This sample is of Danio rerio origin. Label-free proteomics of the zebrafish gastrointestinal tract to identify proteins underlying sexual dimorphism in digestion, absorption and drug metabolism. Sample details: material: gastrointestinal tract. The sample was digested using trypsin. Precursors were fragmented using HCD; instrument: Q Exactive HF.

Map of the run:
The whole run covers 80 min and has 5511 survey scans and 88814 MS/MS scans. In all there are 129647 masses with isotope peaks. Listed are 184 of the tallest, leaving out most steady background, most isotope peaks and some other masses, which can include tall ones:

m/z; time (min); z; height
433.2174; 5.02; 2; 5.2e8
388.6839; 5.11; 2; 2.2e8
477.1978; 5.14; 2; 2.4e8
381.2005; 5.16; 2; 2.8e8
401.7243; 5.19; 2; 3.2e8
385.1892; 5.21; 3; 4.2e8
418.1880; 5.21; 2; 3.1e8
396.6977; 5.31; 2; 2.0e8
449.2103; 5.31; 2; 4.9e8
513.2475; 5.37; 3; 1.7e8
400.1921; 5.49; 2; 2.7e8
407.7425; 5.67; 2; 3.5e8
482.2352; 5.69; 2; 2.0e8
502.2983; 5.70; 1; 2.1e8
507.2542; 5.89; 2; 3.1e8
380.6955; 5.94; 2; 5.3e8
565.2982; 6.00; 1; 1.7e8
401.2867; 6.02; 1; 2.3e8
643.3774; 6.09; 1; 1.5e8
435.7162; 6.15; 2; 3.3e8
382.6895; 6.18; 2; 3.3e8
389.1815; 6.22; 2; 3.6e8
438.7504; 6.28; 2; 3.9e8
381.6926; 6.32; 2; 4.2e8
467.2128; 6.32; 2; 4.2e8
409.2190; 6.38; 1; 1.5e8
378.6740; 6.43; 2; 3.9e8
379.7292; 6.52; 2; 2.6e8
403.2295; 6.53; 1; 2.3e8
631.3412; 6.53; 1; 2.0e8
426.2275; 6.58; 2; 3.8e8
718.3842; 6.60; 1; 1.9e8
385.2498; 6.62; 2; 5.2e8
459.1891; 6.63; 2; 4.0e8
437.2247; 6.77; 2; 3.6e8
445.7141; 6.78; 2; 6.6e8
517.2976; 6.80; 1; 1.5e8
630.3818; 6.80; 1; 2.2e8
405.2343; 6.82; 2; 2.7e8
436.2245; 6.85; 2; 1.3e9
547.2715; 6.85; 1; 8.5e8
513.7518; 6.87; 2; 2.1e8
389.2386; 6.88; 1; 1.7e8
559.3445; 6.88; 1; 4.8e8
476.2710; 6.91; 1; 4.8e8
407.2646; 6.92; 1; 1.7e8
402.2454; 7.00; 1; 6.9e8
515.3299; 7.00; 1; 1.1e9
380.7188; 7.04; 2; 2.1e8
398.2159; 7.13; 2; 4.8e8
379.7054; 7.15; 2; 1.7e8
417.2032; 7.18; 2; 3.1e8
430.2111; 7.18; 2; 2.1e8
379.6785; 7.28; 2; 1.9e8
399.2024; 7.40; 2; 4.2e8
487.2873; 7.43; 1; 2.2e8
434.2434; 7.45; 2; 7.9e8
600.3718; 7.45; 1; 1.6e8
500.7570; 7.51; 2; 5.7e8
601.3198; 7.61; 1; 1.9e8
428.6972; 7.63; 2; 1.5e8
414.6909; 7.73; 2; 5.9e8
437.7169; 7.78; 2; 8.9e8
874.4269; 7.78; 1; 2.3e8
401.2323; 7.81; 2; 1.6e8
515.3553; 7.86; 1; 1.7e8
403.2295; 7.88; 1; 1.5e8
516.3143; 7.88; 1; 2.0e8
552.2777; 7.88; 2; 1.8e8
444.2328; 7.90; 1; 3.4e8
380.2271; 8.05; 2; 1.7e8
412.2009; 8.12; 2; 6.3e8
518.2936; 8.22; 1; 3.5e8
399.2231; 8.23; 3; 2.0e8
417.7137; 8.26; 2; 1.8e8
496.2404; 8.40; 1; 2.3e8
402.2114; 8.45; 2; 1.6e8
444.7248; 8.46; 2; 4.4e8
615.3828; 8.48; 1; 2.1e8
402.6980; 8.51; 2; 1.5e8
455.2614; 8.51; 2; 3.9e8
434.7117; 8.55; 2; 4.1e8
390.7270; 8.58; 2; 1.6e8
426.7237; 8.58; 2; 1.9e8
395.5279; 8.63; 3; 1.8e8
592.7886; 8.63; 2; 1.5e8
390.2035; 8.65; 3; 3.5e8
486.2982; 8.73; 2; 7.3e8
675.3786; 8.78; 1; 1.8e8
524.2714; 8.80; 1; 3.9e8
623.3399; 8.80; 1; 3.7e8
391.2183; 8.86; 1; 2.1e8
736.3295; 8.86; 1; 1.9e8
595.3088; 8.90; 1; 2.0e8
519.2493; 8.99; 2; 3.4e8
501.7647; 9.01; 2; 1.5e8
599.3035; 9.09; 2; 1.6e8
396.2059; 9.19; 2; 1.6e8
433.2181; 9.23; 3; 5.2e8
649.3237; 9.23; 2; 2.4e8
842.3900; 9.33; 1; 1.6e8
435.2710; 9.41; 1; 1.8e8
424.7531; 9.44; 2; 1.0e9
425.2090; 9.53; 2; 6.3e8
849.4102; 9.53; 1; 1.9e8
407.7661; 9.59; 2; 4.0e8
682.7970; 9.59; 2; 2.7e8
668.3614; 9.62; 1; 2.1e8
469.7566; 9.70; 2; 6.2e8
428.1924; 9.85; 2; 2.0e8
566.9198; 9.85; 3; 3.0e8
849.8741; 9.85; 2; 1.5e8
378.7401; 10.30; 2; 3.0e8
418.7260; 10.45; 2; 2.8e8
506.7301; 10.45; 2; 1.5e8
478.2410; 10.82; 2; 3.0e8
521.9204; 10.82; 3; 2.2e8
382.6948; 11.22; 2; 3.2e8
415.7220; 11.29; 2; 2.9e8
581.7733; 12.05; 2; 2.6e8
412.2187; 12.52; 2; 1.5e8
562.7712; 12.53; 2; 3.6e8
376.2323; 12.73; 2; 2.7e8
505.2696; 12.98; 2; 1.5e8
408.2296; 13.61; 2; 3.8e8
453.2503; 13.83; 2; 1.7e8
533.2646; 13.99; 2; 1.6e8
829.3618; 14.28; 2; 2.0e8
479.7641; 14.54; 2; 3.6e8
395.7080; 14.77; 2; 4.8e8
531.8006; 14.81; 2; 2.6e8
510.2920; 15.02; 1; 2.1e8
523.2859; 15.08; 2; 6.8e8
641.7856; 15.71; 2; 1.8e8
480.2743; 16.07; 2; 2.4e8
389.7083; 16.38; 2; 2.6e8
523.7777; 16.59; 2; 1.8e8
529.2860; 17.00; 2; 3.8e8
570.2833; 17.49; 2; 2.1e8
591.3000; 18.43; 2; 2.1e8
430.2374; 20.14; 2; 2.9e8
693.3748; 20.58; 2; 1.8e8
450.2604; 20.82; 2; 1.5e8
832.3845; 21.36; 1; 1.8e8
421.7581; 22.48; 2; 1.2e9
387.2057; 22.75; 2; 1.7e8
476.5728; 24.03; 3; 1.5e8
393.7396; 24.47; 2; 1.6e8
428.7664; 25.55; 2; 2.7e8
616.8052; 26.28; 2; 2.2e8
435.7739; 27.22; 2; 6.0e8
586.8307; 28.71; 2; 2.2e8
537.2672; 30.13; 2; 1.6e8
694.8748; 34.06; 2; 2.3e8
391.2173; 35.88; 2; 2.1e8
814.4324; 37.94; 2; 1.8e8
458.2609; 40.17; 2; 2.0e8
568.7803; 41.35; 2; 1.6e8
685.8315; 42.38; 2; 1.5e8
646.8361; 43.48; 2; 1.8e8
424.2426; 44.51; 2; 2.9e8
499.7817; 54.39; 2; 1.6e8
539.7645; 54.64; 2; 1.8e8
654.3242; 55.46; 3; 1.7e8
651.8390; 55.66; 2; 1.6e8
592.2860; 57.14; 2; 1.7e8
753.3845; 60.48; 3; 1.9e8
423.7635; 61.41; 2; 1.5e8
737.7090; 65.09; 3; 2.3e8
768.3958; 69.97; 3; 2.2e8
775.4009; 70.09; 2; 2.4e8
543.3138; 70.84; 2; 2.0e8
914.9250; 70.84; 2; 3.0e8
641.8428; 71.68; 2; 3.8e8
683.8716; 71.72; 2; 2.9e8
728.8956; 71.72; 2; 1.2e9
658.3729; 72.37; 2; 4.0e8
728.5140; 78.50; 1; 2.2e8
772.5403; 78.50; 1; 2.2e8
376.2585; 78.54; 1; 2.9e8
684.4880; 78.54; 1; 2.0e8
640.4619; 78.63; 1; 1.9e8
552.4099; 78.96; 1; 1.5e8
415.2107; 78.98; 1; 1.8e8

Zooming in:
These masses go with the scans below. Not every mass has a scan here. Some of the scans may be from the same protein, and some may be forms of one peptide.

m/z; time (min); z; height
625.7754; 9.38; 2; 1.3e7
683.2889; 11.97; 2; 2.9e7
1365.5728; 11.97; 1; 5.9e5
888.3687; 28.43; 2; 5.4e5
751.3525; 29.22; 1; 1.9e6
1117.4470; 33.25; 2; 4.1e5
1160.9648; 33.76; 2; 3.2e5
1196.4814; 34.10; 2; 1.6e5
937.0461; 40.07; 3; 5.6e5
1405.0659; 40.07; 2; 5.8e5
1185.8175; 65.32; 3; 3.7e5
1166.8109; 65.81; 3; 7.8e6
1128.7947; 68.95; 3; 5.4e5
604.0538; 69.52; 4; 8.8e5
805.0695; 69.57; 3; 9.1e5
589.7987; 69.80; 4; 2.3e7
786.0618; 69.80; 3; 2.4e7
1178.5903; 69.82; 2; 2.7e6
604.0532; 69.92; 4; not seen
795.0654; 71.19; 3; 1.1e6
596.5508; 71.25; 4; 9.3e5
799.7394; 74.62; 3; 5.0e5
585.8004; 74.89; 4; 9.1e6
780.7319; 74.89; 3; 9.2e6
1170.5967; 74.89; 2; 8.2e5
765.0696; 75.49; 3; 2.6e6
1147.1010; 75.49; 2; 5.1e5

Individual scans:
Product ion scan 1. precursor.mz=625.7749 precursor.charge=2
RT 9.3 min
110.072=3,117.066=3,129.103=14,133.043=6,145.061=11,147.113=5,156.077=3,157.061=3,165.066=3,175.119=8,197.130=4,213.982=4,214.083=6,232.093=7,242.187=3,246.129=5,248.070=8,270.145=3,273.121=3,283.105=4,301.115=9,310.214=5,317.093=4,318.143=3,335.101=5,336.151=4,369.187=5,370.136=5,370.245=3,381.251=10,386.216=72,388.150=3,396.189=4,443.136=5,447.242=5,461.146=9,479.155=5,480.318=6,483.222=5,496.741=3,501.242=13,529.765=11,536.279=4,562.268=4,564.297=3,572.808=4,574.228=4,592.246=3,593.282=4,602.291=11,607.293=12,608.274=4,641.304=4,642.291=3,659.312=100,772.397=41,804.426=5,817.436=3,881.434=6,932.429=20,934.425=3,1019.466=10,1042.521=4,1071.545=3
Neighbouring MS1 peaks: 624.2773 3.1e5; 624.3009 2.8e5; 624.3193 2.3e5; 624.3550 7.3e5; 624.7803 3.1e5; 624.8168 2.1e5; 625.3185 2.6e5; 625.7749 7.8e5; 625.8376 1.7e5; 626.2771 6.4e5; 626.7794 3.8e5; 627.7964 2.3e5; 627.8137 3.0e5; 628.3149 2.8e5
Ion assignments: y1 +R (175.119); y3 +PN (386.216); y4 +D (501.242); y5 +T (602.291); y6 +G (659.312); y7 +I (772.397); y8 +C(cam) (932.429); y9 +S (1019.466); b2 +SG (145.061); b3 +S (232.093); b5 +SC(cam) (479.155); b6 +I (592.246); y3-NH3 (369.187); y6-H2O (641.304); y6-NH3 (642.291); b3-H2O (214.083); b4-H2O (301.115); b5-H2O (461.146); b6-H2O (574.228); a2 (117.066); internal SC(cam) (248.070); internal SSC(cam)-H2O (317.093); internal SSC(cam) (335.101); imm. C(cam) (133.043)
ID: SGSSC(cam)IGTDPNR
Match probability: 99%

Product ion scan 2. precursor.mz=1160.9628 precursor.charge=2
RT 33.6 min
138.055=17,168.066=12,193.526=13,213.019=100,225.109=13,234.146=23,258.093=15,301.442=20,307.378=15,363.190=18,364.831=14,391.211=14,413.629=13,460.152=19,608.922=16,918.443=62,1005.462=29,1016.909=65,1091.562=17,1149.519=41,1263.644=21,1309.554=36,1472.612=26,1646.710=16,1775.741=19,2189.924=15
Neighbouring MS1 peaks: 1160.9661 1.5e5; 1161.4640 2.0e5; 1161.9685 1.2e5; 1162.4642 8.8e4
Ion assignments: y2 +SK (234.146); y3 +E (363.190); y8 (918.443); y9 +S (1005.462); y11 +GS (1149.519); y12 +C(cam) (1309.554); y13 +Y (1472.612); y16 +SDT (1775.741); y18^2 +PC(cam) (1016.909); internal PC(cam) (258.093); internal PC(cam)SD (460.152)
ID: SSNPC(cam)SDTYC(cam)GSSPESEIESK
Match probability: 90%

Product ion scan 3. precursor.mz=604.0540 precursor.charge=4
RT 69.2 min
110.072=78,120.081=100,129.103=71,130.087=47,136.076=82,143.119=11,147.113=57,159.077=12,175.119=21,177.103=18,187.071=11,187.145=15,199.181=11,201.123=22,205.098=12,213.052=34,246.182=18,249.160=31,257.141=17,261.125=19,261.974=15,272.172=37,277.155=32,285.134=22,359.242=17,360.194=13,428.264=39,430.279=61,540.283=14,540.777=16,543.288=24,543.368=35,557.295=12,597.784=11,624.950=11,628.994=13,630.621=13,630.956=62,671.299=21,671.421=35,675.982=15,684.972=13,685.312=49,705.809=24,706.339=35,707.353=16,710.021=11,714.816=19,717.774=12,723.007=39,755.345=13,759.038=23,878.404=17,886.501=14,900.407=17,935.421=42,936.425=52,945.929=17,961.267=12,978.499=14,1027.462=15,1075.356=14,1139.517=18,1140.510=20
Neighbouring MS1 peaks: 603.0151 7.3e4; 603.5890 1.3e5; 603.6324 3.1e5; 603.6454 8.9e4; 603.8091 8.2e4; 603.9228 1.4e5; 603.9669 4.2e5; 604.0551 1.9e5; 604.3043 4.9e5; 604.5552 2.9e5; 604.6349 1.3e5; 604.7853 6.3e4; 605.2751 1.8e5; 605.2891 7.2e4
Ion assignments: y1 +R (175.119); y3 +AL (359.242); y4 +A (430.279); y5 +I (543.368); y7 +GA (671.421); b10^2 (597.784); b11^2 +M(ox) (671.299); b12^2 +S (714.816); b16^2 (900.407); b12-H2O^2 (705.809); b13-H2O^2 (755.345); imm. H (110.072); imm. Y (136.076)
ID: YDLAAH(cam)HSELM(ox)SVSQGAIAALR
Match probability: 10%
Other candidates: YDLAAHH(cam)SELM(ox)SVSQGAIAALR (prob. 10%); YD(cam)LAAHHSELM(ox)SVSQGAIAALR (prob. 5%); YDLAAHHSE(cam)LM(ox)SVSQGAIAALR (prob. 5%); something else (prob. 70%)
The peaks do not settle the modification site.

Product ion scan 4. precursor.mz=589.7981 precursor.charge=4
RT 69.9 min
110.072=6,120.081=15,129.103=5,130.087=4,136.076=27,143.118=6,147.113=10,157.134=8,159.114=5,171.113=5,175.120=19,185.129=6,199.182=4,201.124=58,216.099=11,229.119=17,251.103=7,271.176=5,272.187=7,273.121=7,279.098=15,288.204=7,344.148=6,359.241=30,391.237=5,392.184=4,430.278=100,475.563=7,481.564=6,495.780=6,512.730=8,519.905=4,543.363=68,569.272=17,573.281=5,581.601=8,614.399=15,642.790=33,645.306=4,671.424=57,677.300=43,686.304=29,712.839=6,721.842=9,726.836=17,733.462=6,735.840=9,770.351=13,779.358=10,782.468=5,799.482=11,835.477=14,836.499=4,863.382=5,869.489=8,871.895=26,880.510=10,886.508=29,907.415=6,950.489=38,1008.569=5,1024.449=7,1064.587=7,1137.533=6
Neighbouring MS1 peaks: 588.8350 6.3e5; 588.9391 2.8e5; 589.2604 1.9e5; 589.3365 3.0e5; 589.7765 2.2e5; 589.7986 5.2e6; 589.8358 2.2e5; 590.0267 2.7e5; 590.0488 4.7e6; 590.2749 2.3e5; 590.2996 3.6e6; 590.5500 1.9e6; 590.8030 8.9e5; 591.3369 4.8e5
Ion assignments: y1 +R (175.120); y2 +L (288.204); y3 +A (359.241); y4 +A (430.278); y5 +I (543.363); y5^2 (272.187); y6 +A (614.399); y7 +G (671.424); y8 +Q (799.482); y9 +S (886.508); b2 +YD (279.098); b3 +L (392.184); b9 (1024.449); b9^2 (512.730); b10 +L (1137.533); b10^2 (569.272); b11^2 +M(ox) (642.790); b12^2 +S (686.304); b13^2 +V (735.840); b14^2 +S (779.358); b14^3 (519.905); b16^2 +QG (871.895); b16^3 (581.601); b17^2 +A (907.415); y2-NH3 (271.176); y9-NH3 (869.489); b12-H2O^2 (677.300); b13-H2O^2 (726.836); b14-H2O^2 (770.351); b16-NH3^2 (863.382); a2 (251.103); internal LA-CO (157.134); internal LA (185.129); internal DL-CO (201.124); internal SQ (216.099); internal DL (229.119); internal SQG (273.121); imm. H (110.072); imm. Y (136.076)
ID: YDLAAHHSELM(ox)SVSQGAIAALR
Match probability: 99%

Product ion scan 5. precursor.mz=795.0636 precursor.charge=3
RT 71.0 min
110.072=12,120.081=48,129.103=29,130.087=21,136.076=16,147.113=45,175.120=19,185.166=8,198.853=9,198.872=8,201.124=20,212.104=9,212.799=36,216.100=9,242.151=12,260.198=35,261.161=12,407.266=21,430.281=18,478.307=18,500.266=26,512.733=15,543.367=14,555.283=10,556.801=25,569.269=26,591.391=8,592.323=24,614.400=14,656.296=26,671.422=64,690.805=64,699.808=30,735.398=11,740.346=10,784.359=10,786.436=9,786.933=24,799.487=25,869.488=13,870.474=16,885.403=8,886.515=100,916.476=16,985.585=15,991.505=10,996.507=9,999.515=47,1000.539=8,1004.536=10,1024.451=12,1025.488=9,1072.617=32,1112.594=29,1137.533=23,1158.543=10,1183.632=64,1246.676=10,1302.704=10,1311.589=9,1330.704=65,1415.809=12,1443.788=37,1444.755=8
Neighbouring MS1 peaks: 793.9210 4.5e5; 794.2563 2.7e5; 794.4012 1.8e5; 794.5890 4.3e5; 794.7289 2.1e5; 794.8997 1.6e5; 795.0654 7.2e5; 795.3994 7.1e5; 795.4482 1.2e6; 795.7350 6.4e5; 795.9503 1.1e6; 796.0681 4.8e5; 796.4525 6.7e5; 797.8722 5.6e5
Ion assignments: none made
ID: none found

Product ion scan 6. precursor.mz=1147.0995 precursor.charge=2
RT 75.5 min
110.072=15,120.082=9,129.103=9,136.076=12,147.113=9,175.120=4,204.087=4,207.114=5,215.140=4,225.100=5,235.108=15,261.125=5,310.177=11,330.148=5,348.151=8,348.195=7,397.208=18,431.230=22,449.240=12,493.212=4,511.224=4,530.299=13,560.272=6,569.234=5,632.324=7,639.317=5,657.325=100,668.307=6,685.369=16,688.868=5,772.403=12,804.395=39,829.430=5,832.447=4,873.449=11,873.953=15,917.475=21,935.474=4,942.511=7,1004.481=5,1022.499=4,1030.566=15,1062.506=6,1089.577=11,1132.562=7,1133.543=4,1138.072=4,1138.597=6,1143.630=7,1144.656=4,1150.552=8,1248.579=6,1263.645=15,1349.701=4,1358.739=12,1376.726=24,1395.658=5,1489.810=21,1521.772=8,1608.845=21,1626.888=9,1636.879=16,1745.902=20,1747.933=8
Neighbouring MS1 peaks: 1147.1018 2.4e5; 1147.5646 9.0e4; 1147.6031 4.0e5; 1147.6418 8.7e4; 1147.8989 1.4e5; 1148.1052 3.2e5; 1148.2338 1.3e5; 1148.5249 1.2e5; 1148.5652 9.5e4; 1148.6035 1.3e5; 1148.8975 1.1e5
Ion assignments: y1 +K (147.113); y2 +Y (310.177); y3 +S (397.208); y4 +Y (560.272); y5 +P (657.325); y6 +F (804.395); y7 +L (917.475); y8 +L (1030.566); y9 +L (1143.630); y11 +SQ (1358.739); y13 +SY (1608.845); y14 +H (1745.902); y14^2 (873.449); b2 +AY (235.108); b3 +L (348.195); b4 +T (449.240); b6 +VH (685.369); b7 +S (772.403); b8 +Y (935.474); b9 +S (1022.499); b10 +Q (1150.552); b11 +L (1263.645); b11^2 (632.324); b12 +L (1376.726); b12^2 (688.868); b13 +L (1489.810); b14 +F (1636.879); y1-H2O (129.103); y5-H2O (639.317); b4-H2O (431.230); b5-H2O (530.299); b9-H2O (1004.481); b10-H2O (1132.562); b10-NH3 (1133.543); a2 (207.114); precursor-NH3^2 (1138.597); internal LT (215.140); internal HS (225.100); internal PY (261.125); internal PYSY (511.224); imm. H (110.072); imm. F (120.082); imm. Y (136.076); y14^2 iso1 (873.953)
ID: AYLTVHSYSQLLLFPYSYK
Match probability: 99%

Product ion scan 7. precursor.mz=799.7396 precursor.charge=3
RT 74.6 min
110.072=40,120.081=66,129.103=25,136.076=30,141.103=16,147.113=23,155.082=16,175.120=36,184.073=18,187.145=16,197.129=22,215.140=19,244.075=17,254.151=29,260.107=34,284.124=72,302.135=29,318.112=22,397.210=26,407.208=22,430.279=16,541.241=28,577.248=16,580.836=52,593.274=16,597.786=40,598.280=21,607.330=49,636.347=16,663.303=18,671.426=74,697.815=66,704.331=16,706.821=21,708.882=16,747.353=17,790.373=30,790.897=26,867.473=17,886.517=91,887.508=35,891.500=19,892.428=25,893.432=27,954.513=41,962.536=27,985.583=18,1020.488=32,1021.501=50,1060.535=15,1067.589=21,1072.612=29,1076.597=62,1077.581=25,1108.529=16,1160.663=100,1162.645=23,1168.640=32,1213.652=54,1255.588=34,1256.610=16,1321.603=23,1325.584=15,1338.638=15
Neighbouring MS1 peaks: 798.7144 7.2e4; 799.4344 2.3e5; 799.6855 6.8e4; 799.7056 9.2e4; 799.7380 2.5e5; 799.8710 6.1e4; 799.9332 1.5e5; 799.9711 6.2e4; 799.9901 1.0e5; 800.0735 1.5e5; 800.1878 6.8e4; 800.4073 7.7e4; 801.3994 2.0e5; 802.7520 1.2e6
Ion assignments: y1 +R (175.120); y4 +AAL (430.279); y7 +GAI (671.426); y9 +SQ (886.517); y10 +V (985.583); y11 +S (1072.612); b9^2 (541.241); b10^2 +L (597.786); b11 +M (1325.584); b11^2 (663.303); b12^2 +S (706.821); b12-H2O^2 (697.815); b13-H2O^2 (747.353); imm. H (110.072); imm. Y (136.076)
ID: YDLAAHH(cam)SELMSVSQGAIAALR
Match probability: 10%
Other candidates: YDLAAH(cam)HSELMSVSQGAIAALR (prob. 10%); YD(cam)LAAHHSELMSVSQGAIAALR (prob. 5%); YDLAAHHSE(cam)LMSVSQGAIAALR (prob. 5%); something else (prob. 70%)
The peaks do not settle the modification site.

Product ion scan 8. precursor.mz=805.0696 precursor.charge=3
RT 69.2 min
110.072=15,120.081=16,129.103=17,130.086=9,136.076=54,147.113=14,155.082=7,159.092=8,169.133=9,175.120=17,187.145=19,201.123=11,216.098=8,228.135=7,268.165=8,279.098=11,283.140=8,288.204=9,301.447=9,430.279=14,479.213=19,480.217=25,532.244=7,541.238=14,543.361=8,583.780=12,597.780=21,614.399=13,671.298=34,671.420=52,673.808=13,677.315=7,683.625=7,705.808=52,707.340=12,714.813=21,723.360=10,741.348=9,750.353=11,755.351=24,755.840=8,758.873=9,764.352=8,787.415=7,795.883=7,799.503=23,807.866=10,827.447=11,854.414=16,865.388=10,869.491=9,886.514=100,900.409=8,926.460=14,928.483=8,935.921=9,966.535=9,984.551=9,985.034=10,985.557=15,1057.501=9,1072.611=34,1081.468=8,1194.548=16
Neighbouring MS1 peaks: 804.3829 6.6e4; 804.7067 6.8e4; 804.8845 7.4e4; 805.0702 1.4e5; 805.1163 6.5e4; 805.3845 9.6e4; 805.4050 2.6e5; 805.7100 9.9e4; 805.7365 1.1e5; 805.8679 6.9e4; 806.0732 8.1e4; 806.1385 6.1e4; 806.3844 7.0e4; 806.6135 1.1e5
Ion assignments: y1 +R (175.120); y2 +L (288.204); y4 +AA (430.279); y5 +I (543.361); y6 +A (614.399); y7 +G (671.420); y9 +SQ (886.514); y11 +SV (1072.611); b2 +YD (279.098); b7 (865.388); b9 +SE (1081.468); b9^2 (541.238); b10 +L (1194.548); b10^2 (597.780); b11^2 +M(ox) (671.298); b12^2 +S (714.813); b13^2 +V (764.352); b14^2 +S (807.866); b16^2 +QG (900.409); b17^2 +A (935.921); y9-NH3 (869.491); b12-H2O^2 (705.808); b13-H2O^2 (755.351); internal SQ (216.098); imm. H (110.072); imm. Y (136.076)
ID: YDLAAH(cam)HSELM(ox)SVSQGAIAALR
Match probability: 35%
Other candidates: YDLAAHH(cam)SELM(ox)SVSQGAIAALR (prob. 35%); something else (prob. 30%)
The peaks do not settle the modification site.

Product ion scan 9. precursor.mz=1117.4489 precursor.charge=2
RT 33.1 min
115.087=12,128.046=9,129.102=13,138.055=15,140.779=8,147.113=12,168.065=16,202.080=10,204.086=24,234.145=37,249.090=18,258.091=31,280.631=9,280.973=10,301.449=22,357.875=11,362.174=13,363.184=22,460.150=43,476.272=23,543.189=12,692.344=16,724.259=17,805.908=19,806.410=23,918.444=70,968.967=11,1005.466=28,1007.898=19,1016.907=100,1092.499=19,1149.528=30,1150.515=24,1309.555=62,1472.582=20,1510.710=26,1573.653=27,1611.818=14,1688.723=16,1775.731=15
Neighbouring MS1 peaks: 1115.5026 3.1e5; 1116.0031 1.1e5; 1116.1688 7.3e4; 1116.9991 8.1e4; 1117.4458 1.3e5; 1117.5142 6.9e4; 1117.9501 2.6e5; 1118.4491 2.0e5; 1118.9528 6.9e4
Compared with scan 2, the neutral mass is about 87.03 Da lighter. Recurring here: that scan's y2, y3, y8, y9, y11, y12, y16 and y18^2.
Ion assignments: y1 +K (147.113); y2 +S (234.145); y3 +E (363.184); y4 +I (476.272); y6 +SE (692.344); y8 +PE (918.444); y9 +S (1005.466); y10 +S (1092.499); y11 +G (1149.528); y12 +C(cam) (1309.555); y14 +TY (1573.653); y15 +D (1688.723); y16 +S (1775.731); y18^2 +PC(cam) (1016.907); b2 +SN (202.080); y1-H2O (129.102); y18-H2O^2 (1007.898); internal PC(cam) (258.091); internal PC(cam)SD (460.150); internal PC(cam)SDTY (724.259)
ID: SNPC(cam)SDTYC(cam)GSSPESEIESK
Match probability: 99%

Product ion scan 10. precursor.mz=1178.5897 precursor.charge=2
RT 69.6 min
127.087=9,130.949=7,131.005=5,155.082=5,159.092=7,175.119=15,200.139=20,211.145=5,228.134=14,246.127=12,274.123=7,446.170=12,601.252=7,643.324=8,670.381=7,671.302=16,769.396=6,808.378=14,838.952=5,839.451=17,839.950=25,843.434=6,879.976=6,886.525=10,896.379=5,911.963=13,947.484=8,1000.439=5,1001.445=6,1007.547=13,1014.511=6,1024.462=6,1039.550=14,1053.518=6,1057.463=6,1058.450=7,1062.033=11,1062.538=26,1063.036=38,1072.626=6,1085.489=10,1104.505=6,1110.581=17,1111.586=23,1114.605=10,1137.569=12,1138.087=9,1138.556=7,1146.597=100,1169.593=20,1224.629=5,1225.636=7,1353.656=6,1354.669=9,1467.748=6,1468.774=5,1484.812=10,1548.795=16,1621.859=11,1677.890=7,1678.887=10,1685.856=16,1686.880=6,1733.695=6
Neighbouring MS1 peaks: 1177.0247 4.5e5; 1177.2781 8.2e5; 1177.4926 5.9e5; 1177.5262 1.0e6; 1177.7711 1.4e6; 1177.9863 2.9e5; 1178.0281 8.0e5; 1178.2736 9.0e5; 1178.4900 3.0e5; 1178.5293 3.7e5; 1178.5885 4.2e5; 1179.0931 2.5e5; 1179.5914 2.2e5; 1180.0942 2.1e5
The same neutral mass as scan 4, in a different charge state and at about the same time. Shared peaks include scan 4's b9, y1 and y9.
Ion assignments: y1 +R (175.119); y9 (886.525); y11 +SV (1072.626); y15 (1548.795); y16 +H (1685.856); y16^2 (843.434); y17^2 +H (911.963); y18^2 +A (947.484); y20^2 +LA (1039.550); b6 (671.302); b7 +H (808.378); b9 +SE (1024.462); y15-CH4SO (1484.812); y16-CH4SO (1621.859); y20-CH4SO^2 (1007.547); a6 (643.324); precursor-CH4SO^2 (1146.597); precursor-H2O^2 (1169.593)
ID: YDLAAHHSELM(ox)SVSQGAIAALR
Match probability: 90%

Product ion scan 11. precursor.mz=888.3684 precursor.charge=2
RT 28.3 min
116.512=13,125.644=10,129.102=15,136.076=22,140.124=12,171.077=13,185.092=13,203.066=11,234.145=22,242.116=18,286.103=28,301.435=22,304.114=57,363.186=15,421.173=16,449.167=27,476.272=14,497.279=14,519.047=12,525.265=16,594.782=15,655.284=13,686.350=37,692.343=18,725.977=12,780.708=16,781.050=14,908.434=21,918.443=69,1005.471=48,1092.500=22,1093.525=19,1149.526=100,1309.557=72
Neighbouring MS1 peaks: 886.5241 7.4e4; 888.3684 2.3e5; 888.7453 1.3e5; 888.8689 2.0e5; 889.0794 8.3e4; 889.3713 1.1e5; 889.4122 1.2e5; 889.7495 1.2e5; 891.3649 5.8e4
Against scan 9, the neutral mass is about 458.16 Da lighter. Recurring here: that scan's y3, y4, y6, y8, y9, y10, y11 and y12.
Ion assignments: y2 +SK (234.145); y3 +E (363.186); y4 +I (476.272); y6 +SE (692.343); y8 +PE (918.443); y9 +S (1005.471); y10 +S (1092.500); y11 +G (1149.526); y12 +C(cam) (1309.557); y12^2 (655.284); b2 +SD (203.066); b3 +T (304.114); y1-H2O (129.102); b3-H2O (286.103); b4-H2O (449.167); internal SP (185.092); imm. Y (136.076)
ID: SDTYC(cam)GSSPESEIESK
Match probability: 99%

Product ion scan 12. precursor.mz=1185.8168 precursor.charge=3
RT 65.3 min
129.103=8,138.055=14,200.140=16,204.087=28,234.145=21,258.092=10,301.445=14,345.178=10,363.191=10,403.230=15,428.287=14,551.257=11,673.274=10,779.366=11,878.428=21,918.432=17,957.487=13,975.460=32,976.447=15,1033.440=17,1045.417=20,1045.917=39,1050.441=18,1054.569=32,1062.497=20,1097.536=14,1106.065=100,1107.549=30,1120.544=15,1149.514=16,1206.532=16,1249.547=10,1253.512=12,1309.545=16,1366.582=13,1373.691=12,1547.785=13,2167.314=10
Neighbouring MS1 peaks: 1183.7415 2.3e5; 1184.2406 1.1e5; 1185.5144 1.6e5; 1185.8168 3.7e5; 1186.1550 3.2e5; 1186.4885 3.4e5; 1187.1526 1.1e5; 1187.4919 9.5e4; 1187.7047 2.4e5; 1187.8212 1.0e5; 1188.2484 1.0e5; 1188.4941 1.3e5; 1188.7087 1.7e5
Ion assignments: y2 +SK (234.145); y3 +E (363.191); y7 (878.428); y8 +P (975.460); y9 +S (1062.497); y10 +S (1149.514); y11 +G (1206.532); y12 +C(cam) (1366.582); y18^2 (1045.417); y23^2 (1253.512); b9 (1050.441); y1-H2O (129.103); y3-H2O (345.178); b6-NH3 (673.274); y18^2 iso1 (1045.917)
ID: NFNAGWC(cam)TVGASSNPC(cam)SDTYC(cam)GSSPESE(cam)IESK
Match probability: 20%
Other candidates: NFNAGWC(cam)TVGASSNPC(cam)SDTYC(cam)GSSPE(cam)SEIESK (prob. 20%); something else (prob. 60%)
The peaks do not settle the modification site.

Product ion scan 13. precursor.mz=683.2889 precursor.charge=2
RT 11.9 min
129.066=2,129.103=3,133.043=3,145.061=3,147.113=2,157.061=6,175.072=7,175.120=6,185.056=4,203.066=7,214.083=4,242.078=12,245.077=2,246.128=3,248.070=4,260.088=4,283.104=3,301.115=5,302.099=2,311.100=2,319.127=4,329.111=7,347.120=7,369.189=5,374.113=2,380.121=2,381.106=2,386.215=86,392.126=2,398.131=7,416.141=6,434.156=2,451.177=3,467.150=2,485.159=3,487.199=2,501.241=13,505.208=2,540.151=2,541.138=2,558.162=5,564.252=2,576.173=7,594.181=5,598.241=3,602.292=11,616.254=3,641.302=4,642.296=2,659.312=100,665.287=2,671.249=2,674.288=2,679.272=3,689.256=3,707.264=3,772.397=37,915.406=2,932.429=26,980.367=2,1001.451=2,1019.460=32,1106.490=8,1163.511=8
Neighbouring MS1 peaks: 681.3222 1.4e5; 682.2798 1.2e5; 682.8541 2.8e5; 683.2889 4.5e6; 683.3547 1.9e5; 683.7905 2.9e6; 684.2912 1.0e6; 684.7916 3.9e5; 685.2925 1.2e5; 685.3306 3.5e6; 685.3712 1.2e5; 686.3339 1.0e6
Relative to scan 1, this peptide measures about 115.03 Da heavier. Recurring here: that scan's y1, y3, y4, y5, y6, y7, y8 and y9. Moved by the same mass: scan 1's b2 to 260.088 (b3 here), b3 to 347.120 (b4 here), b5 to 594.181 (b6 here), b6 to 707.264 (b7 here).
Ion assignments: y1 +R (175.120); y3 +PN (386.215); y4 +D (501.241); y5 +T (602.292); y6 +G (659.312); y7 +I (772.397); y8 +C(cam) (932.429); y9 +S (1019.460); y10 +S (1106.490); y11 +G (1163.511); b2 +N(deam)S (203.066); b3 +G (260.088); b4 +S (347.120); b5 +S (434.156); b6 +C(cam) (594.181); b7 +I (707.264); b10 +GTD (980.367); y3-NH3 (369.189); y6-H2O (641.302); y8-NH3 (915.406); y9-H2O (1001.451); b2-H2O (185.056); b3-H2O (242.078); b4-H2O (329.111); b5-H2O (416.141); b6-H2O (576.173); b7-H2O (689.256); a2 (175.072); a4 (319.127); a7 (679.272); precursor-H2O^2 (674.288); internal SG (145.061); internal SC(cam) (248.070); internal GSSC(cam) (392.126); imm. C(cam) (133.043)
ID: N(deam)SGSSC(cam)IGTDPNR
Match probability: 99%

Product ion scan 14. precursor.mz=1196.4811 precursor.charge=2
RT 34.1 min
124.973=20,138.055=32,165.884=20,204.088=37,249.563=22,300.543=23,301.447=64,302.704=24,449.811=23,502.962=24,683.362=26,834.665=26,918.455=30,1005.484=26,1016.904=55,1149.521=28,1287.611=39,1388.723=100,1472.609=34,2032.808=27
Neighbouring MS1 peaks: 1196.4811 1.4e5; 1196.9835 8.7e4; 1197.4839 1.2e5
Compared with scan 2, the neutral mass is about 71.04 Da heavier. Shared peaks include scan 2's y8, y9, y11, y13 and y18^2.
Ion assignments: y8 (918.455); y9 +S (1005.484); y11 +GS (1149.521); y13 +YC(cam) (1472.609); y18 (2032.808); y18^2 (1016.904)
ID: ASSNPC(cam)SDTYC(cam)GSSPESEIESK
Match probability: 60%
Other candidates: something else (prob. 40%)

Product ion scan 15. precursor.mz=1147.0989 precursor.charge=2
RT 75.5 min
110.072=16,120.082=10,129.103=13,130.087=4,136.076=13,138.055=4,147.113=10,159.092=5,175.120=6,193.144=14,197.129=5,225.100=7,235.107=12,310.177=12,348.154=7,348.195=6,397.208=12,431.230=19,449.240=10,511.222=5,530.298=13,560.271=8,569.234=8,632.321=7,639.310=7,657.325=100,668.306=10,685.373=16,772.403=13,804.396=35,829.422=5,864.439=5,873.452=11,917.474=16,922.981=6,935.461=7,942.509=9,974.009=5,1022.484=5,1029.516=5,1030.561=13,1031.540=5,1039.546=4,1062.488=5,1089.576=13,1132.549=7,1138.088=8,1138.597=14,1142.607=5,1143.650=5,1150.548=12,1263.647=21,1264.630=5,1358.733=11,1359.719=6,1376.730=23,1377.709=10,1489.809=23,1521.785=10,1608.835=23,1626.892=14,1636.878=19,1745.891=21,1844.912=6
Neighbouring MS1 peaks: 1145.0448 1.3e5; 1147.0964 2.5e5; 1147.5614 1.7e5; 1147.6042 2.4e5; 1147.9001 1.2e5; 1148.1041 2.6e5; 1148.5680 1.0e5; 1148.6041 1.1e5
The same precursor as scan 6 and at about the same time. Shared peaks include that scan's y6, y7, y8, y9, y11, y13, y14 and y14^2.
Ion assignments: y1 +K (147.113); y2 +Y (310.177); y3 +S (397.208); y4 +Y (560.271); y5 +P (657.325); y6 +F (804.396); y7 +L (917.474); y8 +L (1030.561); y9 +L (1143.650); y11 +SQ (1358.733); y12 +Y (1521.785); y13 +S (1608.835); y14 +H (1745.891); y14^2 (873.452); y15^2 +V (922.981); b2 +AY (235.107); b3 +L (348.195); b4 +T (449.240); b6 +VH (685.373); b7 +S (772.403); b8 +Y (935.461); b9 +S (1022.484); b10 +Q (1150.548); b11 +L (1263.647); b11^2 (632.321); b12 +L (1376.730); b13 +L (1489.809); b14 +F (1636.878); y1-H2O (129.103); y1-NH3 (130.087); y5-H2O (639.310); y14-H2O^2 (864.439); b4-H2O (431.230); b5-H2O (530.298); b10-H2O (1132.549); b12-NH3 (1359.719); precursor-H2O^2 (1138.088); precursor-NH3^2 (1138.597); internal HS (225.100); internal PYS (348.154); internal PYSY (511.222); imm. H (110.072); imm. F (120.082); imm. Y (136.076)
ID: AYLTVHSYSQLLLFPYSYK
Match probability: 99%

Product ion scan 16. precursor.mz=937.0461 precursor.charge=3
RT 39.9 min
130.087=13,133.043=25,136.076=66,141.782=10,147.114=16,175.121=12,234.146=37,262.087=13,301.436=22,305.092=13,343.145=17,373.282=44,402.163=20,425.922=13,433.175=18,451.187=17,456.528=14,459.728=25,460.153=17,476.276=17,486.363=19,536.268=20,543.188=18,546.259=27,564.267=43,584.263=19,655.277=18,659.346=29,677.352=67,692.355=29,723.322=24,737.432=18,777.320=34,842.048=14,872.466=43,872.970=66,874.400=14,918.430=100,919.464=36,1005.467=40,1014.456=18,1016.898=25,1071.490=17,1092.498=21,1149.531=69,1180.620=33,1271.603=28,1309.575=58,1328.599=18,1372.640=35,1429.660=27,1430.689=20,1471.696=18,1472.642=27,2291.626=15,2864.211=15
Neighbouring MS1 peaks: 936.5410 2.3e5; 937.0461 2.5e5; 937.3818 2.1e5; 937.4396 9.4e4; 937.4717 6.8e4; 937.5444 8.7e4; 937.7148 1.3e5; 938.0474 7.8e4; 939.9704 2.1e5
Relative to scan 2, this peptide measures about 488.21 Da heavier. Shared peaks include scan 2's y2, y8, y9, y11, y12, y13 and y18^2.
Ion assignments: y1 +K (147.114); y2 +S (234.146); y4 +IE (476.276); y6 +SE (692.355); y8 +PE (918.430); y8^2 (459.728); y9 +S (1005.467); y10 +S (1092.498); y11 +G (1149.531); y12 +C(cam) (1309.575); y12^2 (655.277); y13 +Y (1472.642); y18^2 (1016.898); b2 +C(cam)T (262.087); b8 (777.320); y1-NH3 (130.087); b3-H2O (343.145); a1 (133.043); internal C(cam)GS (305.092); internal PC(cam)SD (460.153); imm. Y (136.076)
ID: C(cam)TVGASSNPC(cam)SDTYC(cam)GSSPESEIESK
Match probability: 90%

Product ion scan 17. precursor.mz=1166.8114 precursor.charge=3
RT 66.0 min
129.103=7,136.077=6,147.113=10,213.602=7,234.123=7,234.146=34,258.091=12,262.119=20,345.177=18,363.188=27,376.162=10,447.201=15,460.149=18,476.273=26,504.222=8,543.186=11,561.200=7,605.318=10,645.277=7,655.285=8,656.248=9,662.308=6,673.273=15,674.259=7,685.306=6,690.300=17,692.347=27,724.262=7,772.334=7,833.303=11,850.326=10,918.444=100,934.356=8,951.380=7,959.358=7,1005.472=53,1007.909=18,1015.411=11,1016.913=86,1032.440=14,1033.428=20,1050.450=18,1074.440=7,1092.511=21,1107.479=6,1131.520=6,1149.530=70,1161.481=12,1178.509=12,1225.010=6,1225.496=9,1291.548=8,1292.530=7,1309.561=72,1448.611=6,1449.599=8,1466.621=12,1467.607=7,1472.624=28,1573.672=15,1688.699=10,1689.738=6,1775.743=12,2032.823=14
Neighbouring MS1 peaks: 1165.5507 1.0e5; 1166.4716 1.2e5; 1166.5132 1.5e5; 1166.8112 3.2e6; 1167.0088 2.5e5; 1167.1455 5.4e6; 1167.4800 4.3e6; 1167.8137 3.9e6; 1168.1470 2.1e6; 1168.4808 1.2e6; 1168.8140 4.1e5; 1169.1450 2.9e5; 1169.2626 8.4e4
Relative to scan 16, this peptide measures about 689.30 Da heavier. Recurring here: scan 16's y8, y9, y10, y11, y12, y12^2, y13 and y18^2. Shifted by that mass: scan 16's b2 to 951.380 (b8 here), b8 to 1466.621 (b14 here).
Ion assignments: y1 +K (147.113); y2 +S (234.146); y3 +E (363.188); y4 +I (476.273); y5 +E (605.318); y6 +S (692.347); y8 +PE (918.444); y9 +S (1005.472); y10 +S (1092.511); y11 +G (1149.530); y12 +C(cam) (1309.561); y12^2 (655.285); y13 +Y (1472.624); y14 +T (1573.672); y15 +D (1688.699); y16 +S (1775.743); y18 +PC(cam) (2032.823); y18^2 (1016.913); b2 +NF (262.119); b3 +N (376.162); b4 +A (447.201); b5 +G (504.222); b6 +W (690.300); b7 +C(cam) (850.326); b8 +T (951.380); b9 +V (1050.450); b10 +G (1107.479); b11 +A (1178.509); b14 +SSN (1466.621); y1-H2O (129.103); y3-H2O (345.177); y11-H2O (1131.520); y12-H2O (1291.548); y12-NH3 (1292.530); y18-H2O^2 (1007.909); b6-NH3 (673.273); b7-NH3 (833.303); b8-NH3 (934.356); b9-H2O (1032.440); b9-NH3 (1033.428); b11-NH3 (1161.481); b14-H2O (1448.611); b14-NH3 (1449.599); a2 (234.123); a6 (662.308); internal PC(cam) (258.091); internal PC(cam)SD (460.149); internal PC(cam)SDT (561.200); internal PESEIE (685.306); internal PC(cam)SDTY (724.262); imm. Y (136.077)
ID: NFNAGWC(cam)TVGASSNPC(cam)SDTYC(cam)GSSPESEIESK
Match probability: 99%

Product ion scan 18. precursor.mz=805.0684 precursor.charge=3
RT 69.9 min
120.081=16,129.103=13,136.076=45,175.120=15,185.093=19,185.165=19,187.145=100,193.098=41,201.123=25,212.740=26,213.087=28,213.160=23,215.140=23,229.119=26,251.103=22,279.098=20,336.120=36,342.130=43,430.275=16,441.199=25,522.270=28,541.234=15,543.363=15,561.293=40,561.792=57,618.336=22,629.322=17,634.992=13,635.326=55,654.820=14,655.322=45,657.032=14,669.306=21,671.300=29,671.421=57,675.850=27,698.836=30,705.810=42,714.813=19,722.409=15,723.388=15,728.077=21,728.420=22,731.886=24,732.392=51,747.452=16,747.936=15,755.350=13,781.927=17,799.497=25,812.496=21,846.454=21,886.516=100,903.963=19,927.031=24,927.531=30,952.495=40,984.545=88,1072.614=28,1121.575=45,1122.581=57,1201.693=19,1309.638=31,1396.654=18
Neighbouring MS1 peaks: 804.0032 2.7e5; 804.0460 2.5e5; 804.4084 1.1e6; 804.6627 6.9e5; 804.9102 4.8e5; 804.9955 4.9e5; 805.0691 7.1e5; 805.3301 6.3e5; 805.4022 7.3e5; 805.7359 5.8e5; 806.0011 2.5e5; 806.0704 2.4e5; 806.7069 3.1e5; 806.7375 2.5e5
Ion assignments: y1 +R (175.120); y4 +AAL (430.275); y5 +I (543.363); y7 +GA (671.421); y9 +SQ (886.516); y11 +SV (1072.614); b2 +YD(cam) (336.120); b11^2 (671.300); b12^2 +S (714.813); b12-H2O^2 (705.810); b13-H2O^2 (755.350); imm. Y (136.076)
ID: YD(cam)LAAHHSELM(ox)SVSQGAIAALR
Match probability: 15%
Other candidates: YDLAAH(cam)HSELM(ox)SVSQGAIAALR (prob. 10%); YDLAAHH(cam)SELM(ox)SVSQGAIAALR (prob. 10%); something else (prob. 65%)
The peaks do not settle the modification site.

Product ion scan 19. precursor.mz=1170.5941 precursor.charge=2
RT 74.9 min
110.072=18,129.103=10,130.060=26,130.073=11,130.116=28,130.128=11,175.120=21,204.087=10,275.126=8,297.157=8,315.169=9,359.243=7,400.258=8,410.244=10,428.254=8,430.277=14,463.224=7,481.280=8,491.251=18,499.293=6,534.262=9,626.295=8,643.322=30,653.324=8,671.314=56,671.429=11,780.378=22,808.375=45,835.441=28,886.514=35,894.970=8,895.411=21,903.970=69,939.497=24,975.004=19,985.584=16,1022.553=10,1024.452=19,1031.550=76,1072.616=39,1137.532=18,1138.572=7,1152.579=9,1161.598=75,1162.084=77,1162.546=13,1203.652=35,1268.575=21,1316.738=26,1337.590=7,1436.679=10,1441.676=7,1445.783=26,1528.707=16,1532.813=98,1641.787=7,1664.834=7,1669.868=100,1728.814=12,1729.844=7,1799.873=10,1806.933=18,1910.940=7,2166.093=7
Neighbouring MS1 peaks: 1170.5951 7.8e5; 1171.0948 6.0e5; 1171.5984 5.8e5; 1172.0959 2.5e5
Against scan 4, the neutral mass is about 15.99 Da lighter. Shared peaks include that scan's b9, b10, y1, y3, y4, y7 and y9.
Ion assignments: y1 +R (175.120); y3 +AL (359.243); y4 +A (430.277); y7 +GAI (671.429); y9 +SQ (886.514); y10 +V (985.584); y11 +S (1072.616); y12 +M (1203.652); y13 +L (1316.738); y14 +E (1445.783); y15 +S (1532.813); y16 +H (1669.868); y16^2 (835.441); y17 +H (1806.933); y17^2 (903.970); y18^2 +A (939.497); y19^2 +A (975.004); y20^2 +L (1031.550); b4 (463.224); b5 +A (534.262); b6 +H (671.314); b7 +H (808.375); b8 +S (895.411); b9 +E (1024.452); b10 +L (1137.532); b11 +M (1268.575); b21 (2166.093); y17-H2O^2 (894.970); y20-H2O^2 (1022.553); b12-H2O (1337.590); b13-H2O (1436.679); a6 (643.322); a7 (780.378); precursor-H2O^2 (1161.598); precursor-NH3^2 (1162.084); internal HH (275.126); internal VSQ-H2O (297.157); internal VSQ (315.169); imm. H (110.072)
ID: YDLAAHHSELMSVSQGAIAALR
Match probability: 99%

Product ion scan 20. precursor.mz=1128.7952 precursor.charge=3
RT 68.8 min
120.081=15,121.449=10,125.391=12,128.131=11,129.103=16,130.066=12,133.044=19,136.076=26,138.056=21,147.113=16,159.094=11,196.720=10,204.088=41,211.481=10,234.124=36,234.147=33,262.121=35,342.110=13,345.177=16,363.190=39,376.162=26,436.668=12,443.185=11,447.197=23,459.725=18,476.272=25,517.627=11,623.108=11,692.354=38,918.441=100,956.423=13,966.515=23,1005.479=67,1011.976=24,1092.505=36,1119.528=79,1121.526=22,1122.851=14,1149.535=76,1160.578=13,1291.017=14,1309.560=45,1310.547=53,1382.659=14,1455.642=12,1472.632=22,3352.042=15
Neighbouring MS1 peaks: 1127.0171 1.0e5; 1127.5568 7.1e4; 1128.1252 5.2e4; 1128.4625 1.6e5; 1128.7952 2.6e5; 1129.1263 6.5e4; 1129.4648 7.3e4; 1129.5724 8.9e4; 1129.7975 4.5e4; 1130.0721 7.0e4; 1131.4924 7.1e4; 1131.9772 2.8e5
Compared with scan 17, the neutral mass is about 114.05 Da lighter. Shared peaks include that scan's y4, y6, y8, y9, y10, y11, y12 and y13. Shifted by that mass: that scan's b3 to 262.121 (b2 here).
Ion assignments: y1 +K (147.113); y2 +S (234.147); y3 +E (363.190); y4 +I (476.272); y6 +SE (692.354); y8 +PE (918.441); y8^2 (459.725); y9 +S (1005.479); y10 +S (1092.505); y11 +G (1149.535); y12 +C(cam) (1309.560); y13 +Y (1472.632); b2 +FN (262.121); y1-H2O (129.103); y3-H2O (345.177); a2 (234.124); imm. F (120.081); imm. C(cam) (133.044); imm. Y (136.076); imm. W (159.094)
ID: FNAGWC(cam)TVGASSNPC(cam)SDTYC(cam)GSSPESEIESK
Match probability: 90%

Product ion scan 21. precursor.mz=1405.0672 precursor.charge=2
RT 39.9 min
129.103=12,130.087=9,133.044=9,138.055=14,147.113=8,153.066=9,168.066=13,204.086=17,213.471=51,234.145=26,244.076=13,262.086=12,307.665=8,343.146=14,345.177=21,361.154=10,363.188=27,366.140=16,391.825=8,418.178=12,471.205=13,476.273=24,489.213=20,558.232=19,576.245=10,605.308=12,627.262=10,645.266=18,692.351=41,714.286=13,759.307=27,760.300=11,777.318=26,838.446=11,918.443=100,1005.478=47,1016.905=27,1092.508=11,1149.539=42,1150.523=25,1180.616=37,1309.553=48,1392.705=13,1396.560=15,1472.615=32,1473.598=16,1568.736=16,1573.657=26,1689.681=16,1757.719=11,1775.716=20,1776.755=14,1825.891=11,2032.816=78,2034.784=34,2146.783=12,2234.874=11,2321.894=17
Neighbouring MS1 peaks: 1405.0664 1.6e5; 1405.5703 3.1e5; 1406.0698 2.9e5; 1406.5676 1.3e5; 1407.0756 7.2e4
Same neutral mass as scan 16, in a different charge state and at about the same time. Shared peaks include scan 16's y6, y8, y9, y10, y11, y12, y13 and y18^2.
Ion assignments: y1 +K (147.113); y2 +S (234.145); y3 +E (363.188); y4 +I (476.273); y5 +E (605.308); y6 +S (692.351); y8 +PE (918.443); y9 +S (1005.478); y10 +S (1092.508); y11 +G (1149.539); y12 +C(cam) (1309.553); y13 +Y (1472.615); y14 +T (1573.657); y16 +SD (1775.716); y18 +PC(cam) (2032.816); y18^2 (1016.905); b2 +C(cam)T (262.086); b3 +V (361.154); b4 +G (418.178); b5 +A (489.213); b6 +S (576.245); b8 +SN (777.318); y1-H2O (129.103); y1-NH3 (130.087); y3-H2O (345.177); y16-H2O (1757.719); b2-H2O (244.076); b3-H2O (343.146); b5-H2O (471.205); b6-H2O (558.232); b7-H2O (645.266); b8-H2O (759.307); b8-NH3 (760.300); a1 (133.044); precursor-NH3^2 (1396.560)
ID: C(cam)TVGASSNPC(cam)SDTYC(cam)GSSPESEIESK
Match probability: 99%

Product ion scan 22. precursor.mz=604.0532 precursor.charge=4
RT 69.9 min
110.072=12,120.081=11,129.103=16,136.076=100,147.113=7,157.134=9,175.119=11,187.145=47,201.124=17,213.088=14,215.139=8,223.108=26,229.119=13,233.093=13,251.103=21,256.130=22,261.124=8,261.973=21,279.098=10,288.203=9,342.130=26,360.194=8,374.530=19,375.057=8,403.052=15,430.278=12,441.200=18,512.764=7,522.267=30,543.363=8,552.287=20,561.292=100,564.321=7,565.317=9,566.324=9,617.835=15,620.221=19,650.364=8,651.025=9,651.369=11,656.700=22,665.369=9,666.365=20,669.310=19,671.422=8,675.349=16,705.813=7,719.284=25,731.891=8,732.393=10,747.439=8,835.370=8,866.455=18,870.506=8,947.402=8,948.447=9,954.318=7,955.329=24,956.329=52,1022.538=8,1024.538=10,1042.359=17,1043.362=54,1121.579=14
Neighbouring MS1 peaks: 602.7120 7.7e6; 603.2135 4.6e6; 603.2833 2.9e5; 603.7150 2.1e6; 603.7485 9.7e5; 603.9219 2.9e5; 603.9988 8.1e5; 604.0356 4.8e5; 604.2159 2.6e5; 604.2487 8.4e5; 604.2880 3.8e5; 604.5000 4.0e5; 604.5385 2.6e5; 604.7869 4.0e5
Ion assignments: none made
ID: not identified

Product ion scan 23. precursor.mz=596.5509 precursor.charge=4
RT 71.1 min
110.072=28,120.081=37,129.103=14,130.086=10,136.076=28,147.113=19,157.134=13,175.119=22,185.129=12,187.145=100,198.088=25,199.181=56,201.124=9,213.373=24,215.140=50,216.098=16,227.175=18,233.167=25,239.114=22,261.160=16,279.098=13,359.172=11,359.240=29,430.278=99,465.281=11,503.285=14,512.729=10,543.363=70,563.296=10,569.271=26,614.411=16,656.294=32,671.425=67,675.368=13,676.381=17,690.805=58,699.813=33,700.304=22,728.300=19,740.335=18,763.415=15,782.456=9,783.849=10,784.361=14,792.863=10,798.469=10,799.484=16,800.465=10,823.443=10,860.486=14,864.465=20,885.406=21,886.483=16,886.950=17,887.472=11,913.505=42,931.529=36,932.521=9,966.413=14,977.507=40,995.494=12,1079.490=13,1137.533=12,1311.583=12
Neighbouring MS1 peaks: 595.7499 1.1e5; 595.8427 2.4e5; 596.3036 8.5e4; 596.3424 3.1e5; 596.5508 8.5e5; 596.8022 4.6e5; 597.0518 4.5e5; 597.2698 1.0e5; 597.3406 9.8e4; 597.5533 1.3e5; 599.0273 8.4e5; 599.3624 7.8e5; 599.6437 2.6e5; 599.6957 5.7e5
Ion assignments: none made
ID: no peptide assigned

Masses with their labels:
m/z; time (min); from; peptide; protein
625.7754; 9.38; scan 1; SGSSC(cam)IGTDPNR; cpb1
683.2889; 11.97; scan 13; N(deam)SGSSC(cam)IGTDPNR; cpb1
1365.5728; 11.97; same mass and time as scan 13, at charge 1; N(deam)SGSSC(cam)IGTDPNR; cpb1
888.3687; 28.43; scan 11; SDTYC(cam)GSSPESEIESK; cpb1
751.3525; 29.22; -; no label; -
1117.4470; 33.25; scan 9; SNPC(cam)SDTYC(cam)GSSPESEIESK; cpb1
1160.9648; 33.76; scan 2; SSNPC(cam)SDTYC(cam)GSSPESEIESK; cpb1
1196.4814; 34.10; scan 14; ASSNPC(cam)SDTYC(cam)GSSPESEIESK (uncertain); cpb1, if the peptide is right
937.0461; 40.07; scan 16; C(cam)TVGASSNPC(cam)SDTYC(cam)GSSPESEIESK; cpb1
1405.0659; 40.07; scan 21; C(cam)TVGASSNPC(cam)SDTYC(cam)GSSPESEIESK; cpb1
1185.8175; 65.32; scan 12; NFNAGWC(cam)TVGASSNPC(cam)SDTYC(cam)GSSPESE(cam)IESK (only a guess); cpb1, if the peptide is right
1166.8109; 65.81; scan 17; NFNAGWC(cam)TVGASSNPC(cam)SDTYC(cam)GSSPESEIESK; cpb1
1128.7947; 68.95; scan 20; FNAGWC(cam)TVGASSNPC(cam)SDTYC(cam)GSSPESEIESK; cpb1
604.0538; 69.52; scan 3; YDLAAH(cam)HSELM(ox)SVSQGAIAALR (only a guess); cpb1, if the peptide is right
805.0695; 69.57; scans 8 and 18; YDLAAH(cam)HSELM(ox)SVSQGAIAALR (only a guess); cpb1, if the peptide is right
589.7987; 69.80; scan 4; YDLAAHHSELM(ox)SVSQGAIAALR; cpb1
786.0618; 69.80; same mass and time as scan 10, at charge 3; YDLAAHHSELM(ox)SVSQGAIAALR; cpb1
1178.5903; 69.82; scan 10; YDLAAHHSELM(ox)SVSQGAIAALR; cpb1
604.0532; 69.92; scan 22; no label; -
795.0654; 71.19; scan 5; no label; -
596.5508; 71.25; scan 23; no label; -
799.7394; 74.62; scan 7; YDLAAHH(cam)SELMSVSQGAIAALR (only a guess); cpb1, if the peptide is right
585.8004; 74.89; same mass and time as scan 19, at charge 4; YDLAAHHSELMSVSQGAIAALR; cpb1
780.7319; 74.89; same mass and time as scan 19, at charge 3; YDLAAHHSELMSVSQGAIAALR; cpb1
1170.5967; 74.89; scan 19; YDLAAHHSELMSVSQGAIAALR; cpb1
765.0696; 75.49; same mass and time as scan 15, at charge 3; AYLTVHSYSQLLLFPYSYK; cpb1
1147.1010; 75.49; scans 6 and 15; AYLTVHSYSQLLLFPYSYK; cpb1

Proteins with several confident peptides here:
- Scans 1, 2, 4, 6, 9, 10, 11, 13, 15, 16, 17, 19, 20 and 21: 10 peptides of Carboxypeptidase B (cpb1, F1QJN9). These scans cover residues 239-283 and 298-338 of its 416 residues. Scans 3, 7, 8, 12, 14 and 18 may belong here too.